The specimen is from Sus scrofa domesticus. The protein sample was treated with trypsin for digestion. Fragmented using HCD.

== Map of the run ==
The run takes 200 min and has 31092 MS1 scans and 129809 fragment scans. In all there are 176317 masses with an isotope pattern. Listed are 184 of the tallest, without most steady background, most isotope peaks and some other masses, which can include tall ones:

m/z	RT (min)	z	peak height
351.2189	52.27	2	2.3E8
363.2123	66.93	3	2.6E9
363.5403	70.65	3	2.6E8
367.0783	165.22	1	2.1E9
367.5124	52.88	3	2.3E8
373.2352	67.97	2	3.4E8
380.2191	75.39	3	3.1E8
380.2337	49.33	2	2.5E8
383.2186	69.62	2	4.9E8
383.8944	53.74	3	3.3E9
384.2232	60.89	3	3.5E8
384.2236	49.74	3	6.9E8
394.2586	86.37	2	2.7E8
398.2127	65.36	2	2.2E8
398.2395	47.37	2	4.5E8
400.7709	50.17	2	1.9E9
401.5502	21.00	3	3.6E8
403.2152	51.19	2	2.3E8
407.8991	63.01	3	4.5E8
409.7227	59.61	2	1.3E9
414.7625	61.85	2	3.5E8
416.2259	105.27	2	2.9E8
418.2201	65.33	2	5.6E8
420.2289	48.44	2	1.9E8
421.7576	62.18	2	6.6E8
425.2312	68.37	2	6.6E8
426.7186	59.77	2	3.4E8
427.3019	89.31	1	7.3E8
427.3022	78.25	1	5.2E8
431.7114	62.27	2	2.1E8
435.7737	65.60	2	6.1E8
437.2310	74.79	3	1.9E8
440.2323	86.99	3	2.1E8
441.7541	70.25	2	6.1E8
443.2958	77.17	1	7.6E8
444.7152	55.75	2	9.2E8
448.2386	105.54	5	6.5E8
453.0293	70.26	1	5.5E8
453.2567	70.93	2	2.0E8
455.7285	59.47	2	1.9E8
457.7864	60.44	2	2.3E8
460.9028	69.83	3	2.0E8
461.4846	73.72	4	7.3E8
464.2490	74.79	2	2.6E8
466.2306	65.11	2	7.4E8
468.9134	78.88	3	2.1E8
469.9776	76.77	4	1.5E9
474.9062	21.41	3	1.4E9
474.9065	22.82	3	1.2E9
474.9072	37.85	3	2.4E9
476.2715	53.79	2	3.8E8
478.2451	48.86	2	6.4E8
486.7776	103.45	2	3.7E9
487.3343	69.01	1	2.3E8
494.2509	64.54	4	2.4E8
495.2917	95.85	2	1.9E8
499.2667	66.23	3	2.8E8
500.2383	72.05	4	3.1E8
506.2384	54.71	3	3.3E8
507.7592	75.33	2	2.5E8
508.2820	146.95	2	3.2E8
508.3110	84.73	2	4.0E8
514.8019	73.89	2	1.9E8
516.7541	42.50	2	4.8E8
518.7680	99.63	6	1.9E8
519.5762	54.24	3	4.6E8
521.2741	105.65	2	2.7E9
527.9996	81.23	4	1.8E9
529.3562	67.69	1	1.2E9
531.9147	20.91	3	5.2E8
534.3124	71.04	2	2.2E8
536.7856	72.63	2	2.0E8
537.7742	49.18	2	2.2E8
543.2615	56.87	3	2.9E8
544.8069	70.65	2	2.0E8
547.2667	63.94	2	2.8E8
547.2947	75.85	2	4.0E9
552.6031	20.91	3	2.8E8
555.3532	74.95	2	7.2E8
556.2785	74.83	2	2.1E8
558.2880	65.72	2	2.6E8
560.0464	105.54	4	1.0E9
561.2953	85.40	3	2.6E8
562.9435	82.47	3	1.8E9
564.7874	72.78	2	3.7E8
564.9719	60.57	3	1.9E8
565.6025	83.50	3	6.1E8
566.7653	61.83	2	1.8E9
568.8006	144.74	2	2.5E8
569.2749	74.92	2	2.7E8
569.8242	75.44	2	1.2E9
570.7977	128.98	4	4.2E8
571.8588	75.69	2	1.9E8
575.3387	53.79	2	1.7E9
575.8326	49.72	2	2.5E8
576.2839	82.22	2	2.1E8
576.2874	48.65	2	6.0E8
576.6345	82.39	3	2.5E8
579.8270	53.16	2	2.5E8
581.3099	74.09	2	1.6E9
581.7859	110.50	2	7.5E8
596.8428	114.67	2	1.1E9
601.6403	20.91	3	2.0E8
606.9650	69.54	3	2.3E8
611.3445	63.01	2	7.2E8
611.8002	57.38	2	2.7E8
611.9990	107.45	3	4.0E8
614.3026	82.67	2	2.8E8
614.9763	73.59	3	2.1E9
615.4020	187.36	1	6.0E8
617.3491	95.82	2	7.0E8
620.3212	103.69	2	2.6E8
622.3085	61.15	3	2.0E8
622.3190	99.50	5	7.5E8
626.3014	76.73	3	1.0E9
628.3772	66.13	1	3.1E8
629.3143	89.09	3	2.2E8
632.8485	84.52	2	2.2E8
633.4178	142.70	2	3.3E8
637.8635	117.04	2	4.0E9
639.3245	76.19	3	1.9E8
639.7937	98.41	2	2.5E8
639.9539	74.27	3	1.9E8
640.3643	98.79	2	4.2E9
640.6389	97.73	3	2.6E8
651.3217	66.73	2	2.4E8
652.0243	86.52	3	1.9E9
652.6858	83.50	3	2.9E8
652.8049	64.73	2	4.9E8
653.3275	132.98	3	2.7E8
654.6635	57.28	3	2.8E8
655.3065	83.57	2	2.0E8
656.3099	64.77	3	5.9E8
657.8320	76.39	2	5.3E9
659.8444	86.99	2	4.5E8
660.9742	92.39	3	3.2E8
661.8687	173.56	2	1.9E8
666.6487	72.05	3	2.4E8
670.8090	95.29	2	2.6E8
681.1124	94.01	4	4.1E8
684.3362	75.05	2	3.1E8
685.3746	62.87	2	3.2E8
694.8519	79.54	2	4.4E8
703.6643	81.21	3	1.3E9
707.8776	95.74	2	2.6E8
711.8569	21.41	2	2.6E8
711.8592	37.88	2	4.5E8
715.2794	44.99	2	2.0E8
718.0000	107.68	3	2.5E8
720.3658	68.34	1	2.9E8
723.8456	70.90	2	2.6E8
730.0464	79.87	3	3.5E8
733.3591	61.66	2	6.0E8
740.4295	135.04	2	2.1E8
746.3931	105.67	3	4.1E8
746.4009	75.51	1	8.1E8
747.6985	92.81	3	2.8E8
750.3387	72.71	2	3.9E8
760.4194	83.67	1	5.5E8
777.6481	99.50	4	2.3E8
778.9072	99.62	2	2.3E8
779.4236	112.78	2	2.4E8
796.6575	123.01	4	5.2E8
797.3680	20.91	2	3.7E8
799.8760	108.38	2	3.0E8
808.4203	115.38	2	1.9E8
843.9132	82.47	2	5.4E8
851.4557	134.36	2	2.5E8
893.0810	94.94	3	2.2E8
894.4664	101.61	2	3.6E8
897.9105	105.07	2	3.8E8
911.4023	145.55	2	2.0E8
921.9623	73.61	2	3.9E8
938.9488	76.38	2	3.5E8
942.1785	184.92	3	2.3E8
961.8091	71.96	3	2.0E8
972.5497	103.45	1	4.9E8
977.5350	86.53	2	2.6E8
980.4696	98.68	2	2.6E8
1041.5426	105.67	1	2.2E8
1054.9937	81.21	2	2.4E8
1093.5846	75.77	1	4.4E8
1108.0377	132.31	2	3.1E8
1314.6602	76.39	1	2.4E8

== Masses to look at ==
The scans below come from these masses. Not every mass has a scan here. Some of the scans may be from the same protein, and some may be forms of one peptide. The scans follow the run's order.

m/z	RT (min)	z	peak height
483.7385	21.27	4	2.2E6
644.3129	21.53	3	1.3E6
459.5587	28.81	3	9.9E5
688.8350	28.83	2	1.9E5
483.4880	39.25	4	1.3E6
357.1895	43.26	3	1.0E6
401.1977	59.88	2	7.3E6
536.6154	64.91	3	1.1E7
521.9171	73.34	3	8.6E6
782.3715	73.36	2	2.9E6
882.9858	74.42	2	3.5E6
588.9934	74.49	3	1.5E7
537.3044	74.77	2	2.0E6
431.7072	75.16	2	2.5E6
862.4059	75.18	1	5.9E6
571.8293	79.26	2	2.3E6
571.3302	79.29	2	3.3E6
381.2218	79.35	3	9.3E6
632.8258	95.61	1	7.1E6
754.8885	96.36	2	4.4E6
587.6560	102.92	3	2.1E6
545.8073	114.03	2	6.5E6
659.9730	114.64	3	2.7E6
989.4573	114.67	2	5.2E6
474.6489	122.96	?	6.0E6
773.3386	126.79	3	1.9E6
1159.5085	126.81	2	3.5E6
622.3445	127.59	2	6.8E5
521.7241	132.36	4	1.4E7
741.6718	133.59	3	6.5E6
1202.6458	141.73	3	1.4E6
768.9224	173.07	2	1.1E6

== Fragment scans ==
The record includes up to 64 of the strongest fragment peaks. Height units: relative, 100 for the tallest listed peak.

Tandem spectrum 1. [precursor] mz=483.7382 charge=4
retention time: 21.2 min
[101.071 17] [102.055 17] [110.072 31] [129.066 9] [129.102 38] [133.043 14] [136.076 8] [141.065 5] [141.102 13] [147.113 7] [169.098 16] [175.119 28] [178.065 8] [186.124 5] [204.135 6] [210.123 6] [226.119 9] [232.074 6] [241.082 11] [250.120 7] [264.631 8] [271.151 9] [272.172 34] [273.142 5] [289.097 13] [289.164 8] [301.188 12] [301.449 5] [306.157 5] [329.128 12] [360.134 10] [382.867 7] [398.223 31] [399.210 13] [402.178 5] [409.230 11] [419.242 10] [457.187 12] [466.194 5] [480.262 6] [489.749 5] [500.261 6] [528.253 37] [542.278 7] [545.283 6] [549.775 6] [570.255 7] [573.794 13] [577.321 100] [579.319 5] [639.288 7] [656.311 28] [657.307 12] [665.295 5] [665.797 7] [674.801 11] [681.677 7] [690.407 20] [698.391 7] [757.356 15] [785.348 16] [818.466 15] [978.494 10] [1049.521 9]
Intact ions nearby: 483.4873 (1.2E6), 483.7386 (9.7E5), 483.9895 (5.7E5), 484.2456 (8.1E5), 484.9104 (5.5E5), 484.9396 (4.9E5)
Fragment matches: y(1) +R 175.119, y(2) +P 272.172, y(3) +H 409.230, y(4) +A 480.262, y(5) +P 577.321, y(5)++ 289.164, y(6) +L 690.407, y(7) +Q 818.466, y(8) +C(cam) 978.494, y(8)++ 489.749, y(9) +A 1049.521, y(10)++ +P 573.794, y(10)+++ 382.867, b(2) +NR 271.151, b(3) +Q 399.210, b(4) +E 528.253, b(4)++ 264.631, b(5) +Q 656.311, b(6) +E 785.348, b(5)-NH3 639.288, a(4) 500.261, a(6) 757.356, int. PA-CO 141.102, int. PA 169.098, int. AC(cam) 232.074, int. C(cam)Q 289.097, int. PAH 306.157, int. PAC(cam) 329.128, int. AC(cam)Q 360.134, int. C(cam)QL 402.178, int. LPAH 419.242, int. PAC(cam)Q 457.187, Imm-Q 101.071, Imm-E 102.055, Imm-H 110.072, Imm-C(cam) 133.043
Peptide matches:
#1 NRQEQEPAC(cam)QLPAHPR picked at isotope +1: confident, 99%

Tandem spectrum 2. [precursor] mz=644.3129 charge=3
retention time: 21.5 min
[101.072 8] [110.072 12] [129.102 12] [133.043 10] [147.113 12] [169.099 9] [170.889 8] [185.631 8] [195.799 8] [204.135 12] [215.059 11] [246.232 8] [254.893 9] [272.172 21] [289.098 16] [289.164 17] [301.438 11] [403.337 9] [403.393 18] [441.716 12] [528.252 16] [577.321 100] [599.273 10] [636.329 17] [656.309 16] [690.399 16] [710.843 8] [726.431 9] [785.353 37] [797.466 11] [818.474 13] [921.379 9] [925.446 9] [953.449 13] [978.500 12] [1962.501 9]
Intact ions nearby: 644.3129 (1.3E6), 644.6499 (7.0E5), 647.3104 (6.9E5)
Fragment matches: y(2) +PR 272.172, y(5) +PAH 577.321, y(5)++ 289.164, y(6) +L 690.399, y(7) +Q 818.474, y(8) +C(cam) 978.500, b(4) 528.252, b(5) +Q 656.309, b(6) +E 785.353, b(7)++ +P 441.716, b(8) +A 953.449, a(8) 925.446, int. PA 169.099, int. C(cam)Q 289.098, Imm-Q 101.072, Imm-H 110.072, Imm-C(cam) 133.043
Peptide matches:
#1 NRQEQEPAC(cam)QLPAHPR: confident, 99%

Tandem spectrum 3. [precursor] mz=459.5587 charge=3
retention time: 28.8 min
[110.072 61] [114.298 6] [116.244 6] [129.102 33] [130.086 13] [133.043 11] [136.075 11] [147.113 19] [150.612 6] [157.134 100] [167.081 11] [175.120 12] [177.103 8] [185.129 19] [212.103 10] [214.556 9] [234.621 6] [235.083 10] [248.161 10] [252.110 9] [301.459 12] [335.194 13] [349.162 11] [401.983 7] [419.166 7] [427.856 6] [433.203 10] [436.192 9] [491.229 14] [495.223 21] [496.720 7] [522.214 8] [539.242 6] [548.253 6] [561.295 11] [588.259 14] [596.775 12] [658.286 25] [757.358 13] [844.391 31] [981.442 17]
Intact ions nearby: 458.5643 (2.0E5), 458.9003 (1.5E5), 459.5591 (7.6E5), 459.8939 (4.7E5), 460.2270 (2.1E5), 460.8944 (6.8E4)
Fragment matches: y(1) +K 147.113, y(2) +T 248.161, y(3) +S 335.194, y(4) +C(cam) 495.223, y(5) +Y 658.286, y(6) +V 757.358, y(7) +S 844.391, y(8) +H 981.442, y(8)++ 491.229, y(9)++ +N 548.253, y(10)++ +P 596.775, b(2) +AL 185.129, y(1)-H2O 129.102, y(1)-NH3 130.086, y(9)-H2O++ 539.242, y(10)-NH3++ 588.259, a(2) 157.134, int. PN 212.103, int. NH 252.110, int. PNH 349.162, int. PNHS 436.192, Imm-H 110.072, Imm-C(cam) 133.043, Imm-Y 136.075
Peptide matches:
#1 ALPNHSVYC(cam)STK: confident, 99%

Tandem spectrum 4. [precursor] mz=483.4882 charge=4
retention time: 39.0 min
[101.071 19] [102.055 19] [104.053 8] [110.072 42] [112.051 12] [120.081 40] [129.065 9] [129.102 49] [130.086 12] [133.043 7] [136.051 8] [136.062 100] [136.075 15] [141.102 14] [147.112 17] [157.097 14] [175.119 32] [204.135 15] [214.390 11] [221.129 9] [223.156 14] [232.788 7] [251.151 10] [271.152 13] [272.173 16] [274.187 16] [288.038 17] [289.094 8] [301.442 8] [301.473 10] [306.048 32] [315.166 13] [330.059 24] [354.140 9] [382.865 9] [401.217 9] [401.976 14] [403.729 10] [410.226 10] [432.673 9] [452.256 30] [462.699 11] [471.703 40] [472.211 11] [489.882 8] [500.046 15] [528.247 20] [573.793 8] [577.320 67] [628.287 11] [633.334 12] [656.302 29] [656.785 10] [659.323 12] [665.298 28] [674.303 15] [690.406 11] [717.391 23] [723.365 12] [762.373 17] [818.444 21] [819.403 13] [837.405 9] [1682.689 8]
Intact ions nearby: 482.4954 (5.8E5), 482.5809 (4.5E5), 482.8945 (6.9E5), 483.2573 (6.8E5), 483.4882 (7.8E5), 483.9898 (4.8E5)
The same neutral mass as scan 2, in a different charge state, but 18 min later. Recurring here: scan 2's b(4), b(5), y(2), y(5) and y(6).
Fragment matches: y(1) +R 175.119, y(2) +P 272.173, y(5) +PAH 577.320, y(6) +L 690.406, y(10)++ 573.793, y(10)+++ 382.865, b(2) +NR 271.152, b(4) +QE 528.247, b(5) +Q 656.302, y(7)-NH3++ 401.217, Imm-Q 101.071, Imm-E 102.055, Imm-H 110.072, Imm-C(cam) 133.043
Peptide matches:
#1 NRQEQEPAC(cam)QLPAHPR: confident, 99%

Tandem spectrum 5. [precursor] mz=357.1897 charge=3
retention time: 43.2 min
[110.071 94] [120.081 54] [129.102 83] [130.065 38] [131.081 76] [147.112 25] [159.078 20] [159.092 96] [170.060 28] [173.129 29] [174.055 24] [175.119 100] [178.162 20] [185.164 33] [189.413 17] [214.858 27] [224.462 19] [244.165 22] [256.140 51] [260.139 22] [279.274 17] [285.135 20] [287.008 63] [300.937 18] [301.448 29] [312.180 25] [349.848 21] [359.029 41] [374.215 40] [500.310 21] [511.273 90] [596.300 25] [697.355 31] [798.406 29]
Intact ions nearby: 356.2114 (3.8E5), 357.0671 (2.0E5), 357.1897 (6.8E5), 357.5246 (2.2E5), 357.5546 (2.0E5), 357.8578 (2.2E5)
Fragment matches: y(1) +R 175.119, y(3) +QA 374.215, y(4) +H 511.273, y(4)++ 256.140, y(5) +W 697.355, y(6) +T 798.406, b(2) +SA 159.078, a(2) 131.081, a(3) 244.165, Imm-H 110.071, Imm-W 159.092
Peptide matches:
#1 SALTWHQAR: confident, 99%

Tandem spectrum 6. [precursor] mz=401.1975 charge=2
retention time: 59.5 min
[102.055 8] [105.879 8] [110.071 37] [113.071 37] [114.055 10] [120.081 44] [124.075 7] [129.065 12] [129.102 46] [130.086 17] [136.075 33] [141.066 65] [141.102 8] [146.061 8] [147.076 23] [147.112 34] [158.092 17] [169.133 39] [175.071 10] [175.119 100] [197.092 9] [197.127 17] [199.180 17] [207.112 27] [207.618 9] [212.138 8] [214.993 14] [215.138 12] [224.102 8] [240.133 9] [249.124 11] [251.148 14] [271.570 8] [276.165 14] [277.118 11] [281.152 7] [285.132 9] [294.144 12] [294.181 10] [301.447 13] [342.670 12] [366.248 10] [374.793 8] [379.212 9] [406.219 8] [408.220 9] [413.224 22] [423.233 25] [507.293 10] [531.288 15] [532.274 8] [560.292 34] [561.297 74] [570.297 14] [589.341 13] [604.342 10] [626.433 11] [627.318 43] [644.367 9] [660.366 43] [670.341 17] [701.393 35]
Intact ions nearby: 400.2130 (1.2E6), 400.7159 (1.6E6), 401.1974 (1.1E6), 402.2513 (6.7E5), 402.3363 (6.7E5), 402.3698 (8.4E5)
Fragment matches: y(1) +R 175.119, y(2) +T 276.165, y(3) +F 423.233, y(4) +F 570.297, y(5) +G 627.318, b(2) +SS 175.071, y(1)-NH3 158.092, a(2) 147.076, Imm-F 120.081
Peptide matches:
#1 SSGFFTR: confident, 98%

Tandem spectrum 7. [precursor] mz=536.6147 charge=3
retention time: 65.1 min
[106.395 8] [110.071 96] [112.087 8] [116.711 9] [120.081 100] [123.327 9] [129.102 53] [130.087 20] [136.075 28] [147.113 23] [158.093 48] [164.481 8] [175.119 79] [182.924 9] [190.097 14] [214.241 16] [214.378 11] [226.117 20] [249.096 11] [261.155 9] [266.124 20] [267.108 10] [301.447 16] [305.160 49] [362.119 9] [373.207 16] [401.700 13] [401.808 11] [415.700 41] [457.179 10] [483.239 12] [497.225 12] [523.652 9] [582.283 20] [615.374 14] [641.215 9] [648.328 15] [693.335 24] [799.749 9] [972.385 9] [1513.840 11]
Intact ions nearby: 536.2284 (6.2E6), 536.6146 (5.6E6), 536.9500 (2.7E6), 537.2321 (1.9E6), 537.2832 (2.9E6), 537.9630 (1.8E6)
Fragment matches: y(1) +K 147.113, y(2) +N 261.155, y(6) 615.374, b(2) +HQ 266.124, b(6) 693.335, b(7)++ +H 415.700, b(8)++ +Y 497.225, b(10)++ +LG 582.283, y(1)-H2O 129.102, y(1)-NH3 130.087, b(2)-NH3 249.096, Imm-H 110.071, Imm-Y 136.075
Peptide matches:
#1 HQAQIDHYLGLANK: confident, 99%

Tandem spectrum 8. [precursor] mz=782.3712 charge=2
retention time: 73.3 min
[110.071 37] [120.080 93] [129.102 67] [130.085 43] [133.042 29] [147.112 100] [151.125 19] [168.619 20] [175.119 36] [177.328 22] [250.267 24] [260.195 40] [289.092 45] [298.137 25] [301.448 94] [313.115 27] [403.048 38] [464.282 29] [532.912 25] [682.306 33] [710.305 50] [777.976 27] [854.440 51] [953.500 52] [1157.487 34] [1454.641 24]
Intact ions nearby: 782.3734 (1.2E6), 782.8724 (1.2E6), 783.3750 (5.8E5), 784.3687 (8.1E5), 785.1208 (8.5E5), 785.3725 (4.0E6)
Fragment matches: y(1) +K 147.112, y(2) +L 260.195, y(4) +GF 464.282, y(8) 854.440, y(9) +V 953.500, b(3) +GAC(cam) 289.092, b(7) 710.305, b(12) 1157.487, y(1)-H2O 129.102, y(1)-NH3 130.085, a(7) 682.306, Imm-H 110.071, Imm-F 120.080, Imm-C(cam) 133.042
Peptide matches:
#1 GAC(cam)ANHVSTMAGFLK: confident, 99%

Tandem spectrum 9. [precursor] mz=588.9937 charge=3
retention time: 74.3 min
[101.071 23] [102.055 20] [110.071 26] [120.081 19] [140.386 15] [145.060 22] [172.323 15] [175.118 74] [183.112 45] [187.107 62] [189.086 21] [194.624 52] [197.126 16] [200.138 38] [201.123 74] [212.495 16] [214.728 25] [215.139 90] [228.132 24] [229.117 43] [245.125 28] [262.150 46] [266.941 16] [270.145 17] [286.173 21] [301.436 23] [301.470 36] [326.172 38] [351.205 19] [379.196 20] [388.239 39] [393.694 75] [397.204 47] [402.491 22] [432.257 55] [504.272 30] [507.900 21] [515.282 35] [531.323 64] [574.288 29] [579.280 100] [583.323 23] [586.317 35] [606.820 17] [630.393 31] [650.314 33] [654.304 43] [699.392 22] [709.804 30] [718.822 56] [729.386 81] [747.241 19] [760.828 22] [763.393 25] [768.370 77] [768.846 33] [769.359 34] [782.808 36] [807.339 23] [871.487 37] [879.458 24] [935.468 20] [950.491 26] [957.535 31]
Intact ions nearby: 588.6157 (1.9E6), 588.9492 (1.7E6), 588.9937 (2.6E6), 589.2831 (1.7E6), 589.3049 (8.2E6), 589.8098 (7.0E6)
Fragment matches: y(1) +R 175.118, y(2) +S 262.150, y(4) +AV 432.257, y(5) +V 531.323, y(6) +V 630.393, y(10) 957.535, y(12)++ +HA 583.323, b(2) +ST 189.086, b(9) 879.458, b(11)++ +GA 504.272, y(2)-NH3 245.125, b(3)-H2O 270.145, Imm-Q 101.071, Imm-H 110.071
Peptide matches:
#1 STVQALHAAGAQVVAVSR: confident, 99%

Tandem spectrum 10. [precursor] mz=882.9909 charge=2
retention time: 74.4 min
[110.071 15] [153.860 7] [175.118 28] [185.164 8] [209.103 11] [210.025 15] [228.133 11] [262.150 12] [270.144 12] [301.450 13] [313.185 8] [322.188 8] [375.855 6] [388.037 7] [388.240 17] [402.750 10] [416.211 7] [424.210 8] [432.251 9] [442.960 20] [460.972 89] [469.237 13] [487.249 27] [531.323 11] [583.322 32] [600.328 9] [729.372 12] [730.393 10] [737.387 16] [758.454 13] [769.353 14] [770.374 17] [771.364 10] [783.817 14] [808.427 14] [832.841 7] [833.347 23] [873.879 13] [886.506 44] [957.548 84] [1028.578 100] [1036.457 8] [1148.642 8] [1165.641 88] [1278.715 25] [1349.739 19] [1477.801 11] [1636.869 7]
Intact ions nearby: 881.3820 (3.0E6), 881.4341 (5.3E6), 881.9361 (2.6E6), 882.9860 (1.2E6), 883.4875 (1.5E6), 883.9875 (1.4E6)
Same neutral mass as scan 9, at another charge and at about the same time. Shared peaks include scan 9's y(1), y(2), y(4), y(5), y(10) and y(12)++.
Fragment matches: y(1) +R 175.118, y(2) +S 262.150, y(4) +AV 432.251, y(5) +V 531.323, y(7) +QV 758.454, y(9) +GA 886.506, y(10) +A 957.548, y(11) +A 1028.578, y(12) +H 1165.641, y(12)++ 583.322, y(13) +L 1278.715, y(14) +A 1349.739, y(15) +Q 1477.801, b(4) 416.211, b(5) +A 487.249, b(6) +L 600.328, b(7) +H 737.387, b(8) +A 808.427, y(15)-H2O++ 730.393, b(3)-H2O 270.144, b(5)-H2O 469.237, int. HA 209.103, int. VQ 228.133, int. QAL 313.185, int. ALH 322.188, Imm-H 110.071
Peptide matches:
#1 STVQALHAAGAQVVAVSR: confident, 99%

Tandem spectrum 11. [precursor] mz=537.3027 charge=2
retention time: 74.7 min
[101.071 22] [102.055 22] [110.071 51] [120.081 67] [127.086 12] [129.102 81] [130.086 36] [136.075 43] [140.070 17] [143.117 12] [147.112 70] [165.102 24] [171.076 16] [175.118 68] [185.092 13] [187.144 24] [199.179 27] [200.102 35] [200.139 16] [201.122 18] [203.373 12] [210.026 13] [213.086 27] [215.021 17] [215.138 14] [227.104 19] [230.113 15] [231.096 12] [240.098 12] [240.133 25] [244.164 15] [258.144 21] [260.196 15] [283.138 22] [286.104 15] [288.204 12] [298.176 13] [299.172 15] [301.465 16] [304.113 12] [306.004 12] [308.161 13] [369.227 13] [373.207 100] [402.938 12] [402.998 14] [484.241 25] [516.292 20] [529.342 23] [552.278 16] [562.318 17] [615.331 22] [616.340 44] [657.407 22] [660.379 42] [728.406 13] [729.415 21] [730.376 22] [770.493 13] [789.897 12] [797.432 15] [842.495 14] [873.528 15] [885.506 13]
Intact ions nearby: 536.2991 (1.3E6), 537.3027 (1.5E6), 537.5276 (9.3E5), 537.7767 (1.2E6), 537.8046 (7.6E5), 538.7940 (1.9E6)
Fragment matches: y(1) +R 175.118, y(5) 529.342, y(6) +Q 657.407, y(7) +L 770.493, y(8) +D 885.506, b(3) +STD 304.113, b(2)-H2O 171.076, b(3)-H2O 286.104, Imm-Q 101.071
Peptide matches:
#1 STDLQVLAAR: fairly confident, 90%

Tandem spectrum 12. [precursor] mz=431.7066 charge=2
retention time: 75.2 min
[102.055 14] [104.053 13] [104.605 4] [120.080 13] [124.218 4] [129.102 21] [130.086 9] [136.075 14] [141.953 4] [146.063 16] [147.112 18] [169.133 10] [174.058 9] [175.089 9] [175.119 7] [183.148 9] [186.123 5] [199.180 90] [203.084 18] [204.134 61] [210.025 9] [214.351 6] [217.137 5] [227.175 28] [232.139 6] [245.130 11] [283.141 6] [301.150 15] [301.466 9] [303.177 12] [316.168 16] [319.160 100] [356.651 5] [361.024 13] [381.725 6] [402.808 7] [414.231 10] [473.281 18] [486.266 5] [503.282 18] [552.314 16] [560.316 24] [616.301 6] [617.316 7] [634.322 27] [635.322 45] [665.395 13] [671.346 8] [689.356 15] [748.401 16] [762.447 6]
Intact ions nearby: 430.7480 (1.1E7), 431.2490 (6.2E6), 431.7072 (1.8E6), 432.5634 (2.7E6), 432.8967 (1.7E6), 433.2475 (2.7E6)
Fragment matches: y(1) +R 175.119, y(2) +G 232.139, y(3) +A 303.177, y(5) +GL 473.281, y(6) +S 560.316, y(7) +E 689.356, b(1) +(ac)-M 174.058, y(7)-H2O 671.346, a(1) 146.063, Imm-E 102.055, Imm-M 104.053
Peptide matches:
#1 (ac)-MESGLAGR: confident, 99%

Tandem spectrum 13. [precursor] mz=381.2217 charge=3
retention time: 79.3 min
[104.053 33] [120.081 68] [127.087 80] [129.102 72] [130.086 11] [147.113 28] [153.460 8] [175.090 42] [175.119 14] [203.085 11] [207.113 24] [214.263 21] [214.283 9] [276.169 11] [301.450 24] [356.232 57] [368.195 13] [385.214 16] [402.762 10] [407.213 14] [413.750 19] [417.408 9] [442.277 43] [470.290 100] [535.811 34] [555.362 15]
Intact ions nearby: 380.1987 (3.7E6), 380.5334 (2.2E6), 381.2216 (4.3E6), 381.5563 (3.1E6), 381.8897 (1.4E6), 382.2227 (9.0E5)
Fragment matches: y(1) +R 175.119, y(4) +PLG 442.277, y(5) +I 555.362, y(6)++ +R 356.232, y(7)++ +D 413.750, y(7)+++ 276.169, y(8)++ +L 470.290, y(9)++ +M 535.811, b(2) +AM 203.085, a(2) 175.090, Imm-M 104.053
Peptide matches:
#1 AMLDRIPLGR: confident, 99%

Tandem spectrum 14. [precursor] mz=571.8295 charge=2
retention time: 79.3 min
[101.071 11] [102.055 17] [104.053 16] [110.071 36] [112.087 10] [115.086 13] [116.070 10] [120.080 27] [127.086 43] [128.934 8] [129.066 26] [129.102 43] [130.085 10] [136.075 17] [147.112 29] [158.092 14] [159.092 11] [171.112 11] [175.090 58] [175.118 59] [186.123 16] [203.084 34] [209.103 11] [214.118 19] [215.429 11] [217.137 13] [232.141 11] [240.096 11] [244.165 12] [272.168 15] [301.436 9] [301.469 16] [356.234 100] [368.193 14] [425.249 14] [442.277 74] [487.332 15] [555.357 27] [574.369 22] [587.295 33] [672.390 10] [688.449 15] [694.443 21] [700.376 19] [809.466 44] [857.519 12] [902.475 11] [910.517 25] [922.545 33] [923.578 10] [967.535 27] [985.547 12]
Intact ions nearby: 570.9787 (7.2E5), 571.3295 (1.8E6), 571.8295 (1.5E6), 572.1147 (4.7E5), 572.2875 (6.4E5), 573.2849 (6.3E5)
Fragment matches: y(1) +R 175.118, y(2) +G 232.141, y(4) +PL 442.277, y(5) +I 555.357, y(6)++ +R 356.234, b(2) +AM 203.084, b(5) +LDR 587.295, b(6) +I 700.376, b(8) +PL 910.517, b(9) +G 967.535, y(1)-NH3 158.092, y(4)-NH3 425.249, y(7)-NH3 809.466, y(8)-NH3 922.545, a(2) 175.090, int. LG 171.112, Imm-M 104.053, Imm-R-NH3 112.087
Peptide matches:
#1 AMLDRIPLGR picked at isotope +1: confident, 99%

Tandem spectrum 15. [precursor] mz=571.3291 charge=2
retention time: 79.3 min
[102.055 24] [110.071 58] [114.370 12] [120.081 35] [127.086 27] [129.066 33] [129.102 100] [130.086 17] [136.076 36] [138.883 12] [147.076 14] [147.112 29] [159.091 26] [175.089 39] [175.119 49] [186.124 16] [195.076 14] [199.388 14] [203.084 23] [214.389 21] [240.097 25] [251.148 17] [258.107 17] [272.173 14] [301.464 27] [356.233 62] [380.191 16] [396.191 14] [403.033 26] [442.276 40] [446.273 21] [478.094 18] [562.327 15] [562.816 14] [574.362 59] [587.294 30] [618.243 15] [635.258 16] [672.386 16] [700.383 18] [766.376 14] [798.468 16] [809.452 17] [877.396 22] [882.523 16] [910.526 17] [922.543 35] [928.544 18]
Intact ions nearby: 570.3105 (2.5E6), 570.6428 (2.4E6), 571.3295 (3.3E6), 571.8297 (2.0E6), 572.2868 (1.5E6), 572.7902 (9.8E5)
The same neutral mass as scan 13, at another charge and at about the same time. The peaks in common include that scan's b(2), y(1), y(4) and y(6)++.
Fragment matches: y(1) +R 175.119, y(4) +PLG 442.276, y(6)++ +RI 356.233, b(2) +AM 203.084, b(5) +LDR 587.294, b(6) +I 700.383, b(8) +PL 910.526, y(7)-NH3 809.452, y(8)-NH3 922.543, a(2) 175.089, a(6) 672.386, a(8) 882.523, precursor-H2O++ 562.327, precursor-NH3++ 562.816
Peptide matches:
#1 AMLDRIPLGR: confident, 98%

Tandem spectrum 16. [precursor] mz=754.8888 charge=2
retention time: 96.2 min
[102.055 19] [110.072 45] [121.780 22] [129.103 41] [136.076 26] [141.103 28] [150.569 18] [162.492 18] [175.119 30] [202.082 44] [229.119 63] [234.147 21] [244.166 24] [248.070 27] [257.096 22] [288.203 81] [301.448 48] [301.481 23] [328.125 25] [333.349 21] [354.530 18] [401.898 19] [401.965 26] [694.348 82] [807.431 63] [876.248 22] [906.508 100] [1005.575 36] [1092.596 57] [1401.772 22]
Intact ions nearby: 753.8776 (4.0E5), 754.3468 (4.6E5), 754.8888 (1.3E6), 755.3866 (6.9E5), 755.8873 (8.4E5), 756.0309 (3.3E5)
Fragment matches: y(1) +R 175.119, y(2) +L 288.203, y(6) 694.348, y(7) +L 807.431, y(8) +V 906.508, y(9) +V 1005.575, y(10) +S 1092.596, b(2) +NS 202.082, b(4)-H2O 328.125, int. DL 229.119, Imm-Y 136.076
Peptide matches:
#1 NSGSASVVLGAYDLR: confident, 99%

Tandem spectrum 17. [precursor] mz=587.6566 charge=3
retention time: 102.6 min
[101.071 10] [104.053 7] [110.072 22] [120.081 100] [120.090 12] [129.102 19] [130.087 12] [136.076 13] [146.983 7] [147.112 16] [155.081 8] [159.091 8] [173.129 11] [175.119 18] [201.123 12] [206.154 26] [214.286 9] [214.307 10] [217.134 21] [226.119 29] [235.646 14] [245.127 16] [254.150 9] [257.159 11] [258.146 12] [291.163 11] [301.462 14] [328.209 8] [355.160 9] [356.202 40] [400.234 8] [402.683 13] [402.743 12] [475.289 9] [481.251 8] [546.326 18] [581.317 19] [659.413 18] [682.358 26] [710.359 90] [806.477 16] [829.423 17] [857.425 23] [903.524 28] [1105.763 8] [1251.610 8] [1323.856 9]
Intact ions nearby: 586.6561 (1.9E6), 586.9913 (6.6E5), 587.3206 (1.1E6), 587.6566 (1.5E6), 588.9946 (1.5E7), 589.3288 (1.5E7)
Fragment matches: y(1) +K 147.112, y(4) +SIQ 475.289, y(5) +A 546.326, y(6) +L 659.413, y(7) +F 806.477, y(8) +P 903.524, b(3) +RAQ 356.202, b(5) +PQ 581.317, b(5)++ 291.163, b(6) +E 710.359, b(7) +F 857.425, y(1)-H2O 129.102, y(1)-NH3 130.087, y(2)-H2O 257.159, y(2)-NH3 258.146, a(3) 328.209, int. SI-CO 173.129, int. SI 201.123, int. FP-CO 217.134, int. QP 226.119, int. FP 245.127, int. PQE 355.160, Imm-Q 101.071, Imm-F 120.081
Peptide matches:
#1 RAQPQEFPFLASIQK picked at isotope +1: confident, 99%

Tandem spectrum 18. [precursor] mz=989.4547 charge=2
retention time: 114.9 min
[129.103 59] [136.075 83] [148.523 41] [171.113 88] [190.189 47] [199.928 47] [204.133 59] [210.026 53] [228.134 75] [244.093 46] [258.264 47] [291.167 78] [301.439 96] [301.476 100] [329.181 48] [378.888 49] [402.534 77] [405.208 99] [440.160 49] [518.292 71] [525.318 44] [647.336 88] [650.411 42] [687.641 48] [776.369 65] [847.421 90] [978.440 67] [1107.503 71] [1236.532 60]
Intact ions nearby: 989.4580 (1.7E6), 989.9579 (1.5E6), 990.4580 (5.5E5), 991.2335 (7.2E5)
Fragment matches: y(2) +GK 204.133, y(3) +S 291.167, y(4) +N 405.208, y(5) +L 518.292, y(6) +E 647.336, y(7) +E 776.369, y(8) +A 847.421, y(9) +M 978.440, y(10) +E 1107.503, y(11) +E 1236.532, b(2) +VA 171.113, b(3) +G 228.134, b(4) +T 329.181, y(1)-H2O 129.103, int. GEG 244.093
Peptide matches:
#1 VAGTGEGGLEEMAEELNSGK: confident, 99%

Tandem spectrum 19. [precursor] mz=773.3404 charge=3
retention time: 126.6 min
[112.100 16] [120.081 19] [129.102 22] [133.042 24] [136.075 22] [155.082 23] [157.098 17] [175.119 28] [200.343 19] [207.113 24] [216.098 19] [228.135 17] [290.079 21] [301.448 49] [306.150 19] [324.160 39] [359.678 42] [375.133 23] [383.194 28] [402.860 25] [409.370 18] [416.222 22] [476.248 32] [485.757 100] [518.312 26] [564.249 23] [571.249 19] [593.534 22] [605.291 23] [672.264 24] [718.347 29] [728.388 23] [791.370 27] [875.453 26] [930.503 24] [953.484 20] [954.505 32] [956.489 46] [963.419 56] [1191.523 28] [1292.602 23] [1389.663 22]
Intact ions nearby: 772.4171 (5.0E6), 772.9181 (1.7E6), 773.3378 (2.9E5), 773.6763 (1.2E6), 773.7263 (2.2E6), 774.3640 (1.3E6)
Fragment matches: y(1) +R 175.119, y(4) +ATE 476.248, y(5) +E 605.291, y(6) +W 791.370, y(8) +GD 963.419, y(10) +DL 1191.523, b(2) +EC(cam) 290.079, b(6) 672.264, int. C(cam)VD 375.133, int. PGVE 383.194, Imm-C(cam) 133.042
Peptide matches:
#1 EC(cam)PGVEPVC(cam)VDLGDWEATER: fairly confident, 90%

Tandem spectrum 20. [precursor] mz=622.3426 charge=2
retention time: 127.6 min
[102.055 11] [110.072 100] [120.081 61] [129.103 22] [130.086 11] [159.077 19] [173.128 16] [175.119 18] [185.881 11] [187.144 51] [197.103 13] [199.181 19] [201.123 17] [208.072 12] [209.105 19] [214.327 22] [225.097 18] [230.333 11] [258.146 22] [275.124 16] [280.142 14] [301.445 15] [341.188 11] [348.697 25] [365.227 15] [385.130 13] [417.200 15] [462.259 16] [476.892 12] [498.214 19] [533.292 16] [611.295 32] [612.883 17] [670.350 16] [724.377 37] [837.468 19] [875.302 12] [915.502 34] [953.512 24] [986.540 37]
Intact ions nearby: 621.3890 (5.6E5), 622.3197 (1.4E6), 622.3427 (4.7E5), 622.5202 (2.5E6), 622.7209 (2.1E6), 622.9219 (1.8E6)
Fragment matches: y(1) +R 175.119, y(8) 915.502, y(9) +A 986.540, b(2) +TG 159.077, b(3) +V 258.146, b(8)-H2O 724.377
Peptide matches:
#1 TGVAGGLWDVLR: fairly confident, 90%
Probable co-eluting peptide: LLSHC(cam)LLVTLAAHHPDDFNPSVHASLDK/5 at m/z 622.32, with y(4) 462.259, y(5) 533.292, b(5) 611.295, y(6) 670.350, b(7) 837.468, y(9) 953.512

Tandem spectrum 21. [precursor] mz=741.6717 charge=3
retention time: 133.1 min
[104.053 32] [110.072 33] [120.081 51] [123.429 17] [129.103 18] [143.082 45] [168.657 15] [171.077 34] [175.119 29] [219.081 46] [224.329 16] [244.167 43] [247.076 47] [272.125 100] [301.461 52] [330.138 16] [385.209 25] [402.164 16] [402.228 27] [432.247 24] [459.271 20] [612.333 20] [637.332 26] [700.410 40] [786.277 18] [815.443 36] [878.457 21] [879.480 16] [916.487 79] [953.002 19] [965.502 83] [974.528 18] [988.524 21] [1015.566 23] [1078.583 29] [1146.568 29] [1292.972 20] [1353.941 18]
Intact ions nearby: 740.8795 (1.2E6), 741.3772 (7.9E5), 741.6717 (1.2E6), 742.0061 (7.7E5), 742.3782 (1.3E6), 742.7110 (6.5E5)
Fragment matches: none
Peptide matches: not identified

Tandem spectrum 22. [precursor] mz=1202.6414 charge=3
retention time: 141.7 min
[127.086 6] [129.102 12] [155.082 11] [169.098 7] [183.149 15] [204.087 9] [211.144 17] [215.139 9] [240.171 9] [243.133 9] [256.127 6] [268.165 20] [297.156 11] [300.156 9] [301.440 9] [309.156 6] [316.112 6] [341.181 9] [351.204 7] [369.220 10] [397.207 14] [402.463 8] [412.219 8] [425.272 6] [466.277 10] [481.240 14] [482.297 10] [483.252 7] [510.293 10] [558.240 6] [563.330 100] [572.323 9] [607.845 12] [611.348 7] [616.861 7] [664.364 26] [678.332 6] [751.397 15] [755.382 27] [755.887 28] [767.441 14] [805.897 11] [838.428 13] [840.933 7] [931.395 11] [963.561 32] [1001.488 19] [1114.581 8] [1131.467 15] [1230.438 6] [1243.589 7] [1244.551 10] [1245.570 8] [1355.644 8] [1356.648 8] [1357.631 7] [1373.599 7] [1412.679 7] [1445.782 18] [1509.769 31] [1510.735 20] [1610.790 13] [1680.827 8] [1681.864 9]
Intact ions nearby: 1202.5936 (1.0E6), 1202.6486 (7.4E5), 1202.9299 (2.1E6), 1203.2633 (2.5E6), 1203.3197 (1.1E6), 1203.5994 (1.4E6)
Fragment matches: y(3) +PPR 369.220, y(4) +P 466.277, y(5) +P 563.330, y(12) 1357.631, y(15)++ +PLL 840.933, b(9) 767.441, b(11) +PV 963.561, b(14)++ +PTA 616.861, y(36)-H2O++ 1681.864, b(4)-NH3 351.204, b(13)-H2O++ 572.323, b(14)-H2O++ 607.845, int. APS 256.127, int. APV 268.165, int. PAAG 297.156, int. PTAA 341.181, int. PTAAA 412.219, int. PSPAGA 481.240
Peptide matches:
#1 KPAAGLSAAPVPTAAAAPSPAGAPLLDFGNDFVPPPPR: tentative, 60%

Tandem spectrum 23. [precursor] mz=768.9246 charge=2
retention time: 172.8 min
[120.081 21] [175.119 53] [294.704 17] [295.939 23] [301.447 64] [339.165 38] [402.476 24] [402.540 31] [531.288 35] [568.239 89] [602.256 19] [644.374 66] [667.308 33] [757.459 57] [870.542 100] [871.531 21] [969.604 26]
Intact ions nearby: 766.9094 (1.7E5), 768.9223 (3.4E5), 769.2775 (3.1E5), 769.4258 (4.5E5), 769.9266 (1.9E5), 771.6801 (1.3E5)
Fragment matches: y(1) +R 175.119, y(4) +QLD 531.288, y(5) +L 644.374, y(6) +L 757.459, y(7) +L 870.542, y(8) +V 969.604, b(3) +(pyro)-QNL 339.165, b(5) +ND 568.239, b(6) +V 667.308
Peptide matches:
#1 (pyro)-QNLNDVLLLQLDR: confident, 99%

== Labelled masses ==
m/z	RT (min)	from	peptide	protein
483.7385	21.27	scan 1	NRQEQEPAC(cam)QLPAHPR picked at isotope +1	Drebrin-like protein (A0A8D0QNV0)
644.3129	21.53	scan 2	NRQEQEPAC(cam)QLPAHPR	Drebrin-like protein (A0A8D0QNV0)
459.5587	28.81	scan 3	ALPNHSVYC(cam)STK	L-xylulose reductase (A0A8D0N5T7)
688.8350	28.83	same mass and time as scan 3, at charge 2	ALPNHSVYC(cam)STK	L-xylulose reductase (A0A8D0N5T7)
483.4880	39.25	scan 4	NRQEQEPAC(cam)QLPAHPR	Drebrin-like protein (A0A8D0QNV0)
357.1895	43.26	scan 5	SALTWHQAR	MRC1
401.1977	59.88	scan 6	SSGFFTR	AZU1
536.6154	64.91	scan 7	HQAQIDHYLGLANK	RTN4
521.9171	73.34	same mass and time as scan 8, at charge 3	GAC(cam)ANHVSTMAGFLK	Drebrin-like protein (A0A8D0QNV0)
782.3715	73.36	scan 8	GAC(cam)ANHVSTMAGFLK	Drebrin-like protein (A0A8D0QNV0)
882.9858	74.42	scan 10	STVQALHAAGAQVVAVSR	L-xylulose reductase (A0A8D0N5T7)
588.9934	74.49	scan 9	STVQALHAAGAQVVAVSR	L-xylulose reductase (A0A8D0N5T7)
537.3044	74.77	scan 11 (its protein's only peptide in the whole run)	STDLQVLAAR	PLD phosphodiesterase domain-containing protein (A0A8D0QZM9) (rests on one peptide)
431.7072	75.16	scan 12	(ac)-MESGLAGR	L-xylulose reductase (A0A8D0N5T7)
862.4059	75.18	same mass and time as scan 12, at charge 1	(ac)-MESGLAGR	L-xylulose reductase (A0A8D0N5T7)
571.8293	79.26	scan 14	AMLDRIPLGR picked at isotope +1	L-xylulose reductase (A0A8D0N5T7)
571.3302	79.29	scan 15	AMLDRIPLGR	L-xylulose reductase (A0A8D0N5T7)
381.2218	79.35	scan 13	AMLDRIPLGR	L-xylulose reductase (A0A8D0N5T7)
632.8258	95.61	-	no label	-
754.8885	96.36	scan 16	NSGSASVVLGAYDLR	AZU1
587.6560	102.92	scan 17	RAQPQEFPFLASIQK picked at isotope +1	AZU1
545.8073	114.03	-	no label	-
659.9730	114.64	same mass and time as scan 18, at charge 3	VAGTGEGGLEEMAEELNSGK	Drebrin-like protein (A0A8D0QNV0)
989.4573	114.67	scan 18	VAGTGEGGLEEMAEELNSGK	Drebrin-like protein (A0A8D0QNV0)
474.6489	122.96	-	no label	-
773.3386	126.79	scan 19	EC(cam)PGVEPVC(cam)VDLGDWEATER	L-xylulose reductase (A0A8D0N5T7)
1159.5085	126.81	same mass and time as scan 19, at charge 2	EC(cam)PGVEPVC(cam)VDLGDWEATER	L-xylulose reductase (A0A8D0N5T7)
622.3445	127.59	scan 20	TGVAGGLWDVLR	MRC1
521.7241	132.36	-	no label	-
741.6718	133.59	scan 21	no label	-
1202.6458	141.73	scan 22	KPAAGLSAAPVPTAAAAPSPAGAPLLDFGNDFVPPPPR (uncertain)	RTN4, if the peptide is right
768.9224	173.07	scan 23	(pyro)-QNLNDVLLLQLDR	AZU1

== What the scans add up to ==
- Scans 1, 2, 4, 8 and 18: 3 peptides of Drebrin-like protein (A0A8D0QNV0). These scans cover residues 42-61, 95-109 and 244-259 of its 439 residues.
- Scans 3, 9, 10, 12, 13, 14, 15 and 19: 5 peptides of L-xylulose reductase (A0A8D0N5T7). These scans cover residues 1-8, 22-39, 50-69, 142-153 and 199-208 of its 269 residues.
- Scans 5 and 20: 2 peptides of Macrophage mannose receptor 1 (MRC1, A0A8D0UMF5). These scans cover residues 236-244 and 605-616 of its 1474 residues.
- Scans 6, 16, 17 and 23: 4 peptides of Azurocidin (AZU1, P80015). These scans cover residues 32-46, 73-87, 110-122 and 223-229 of its 246 residues.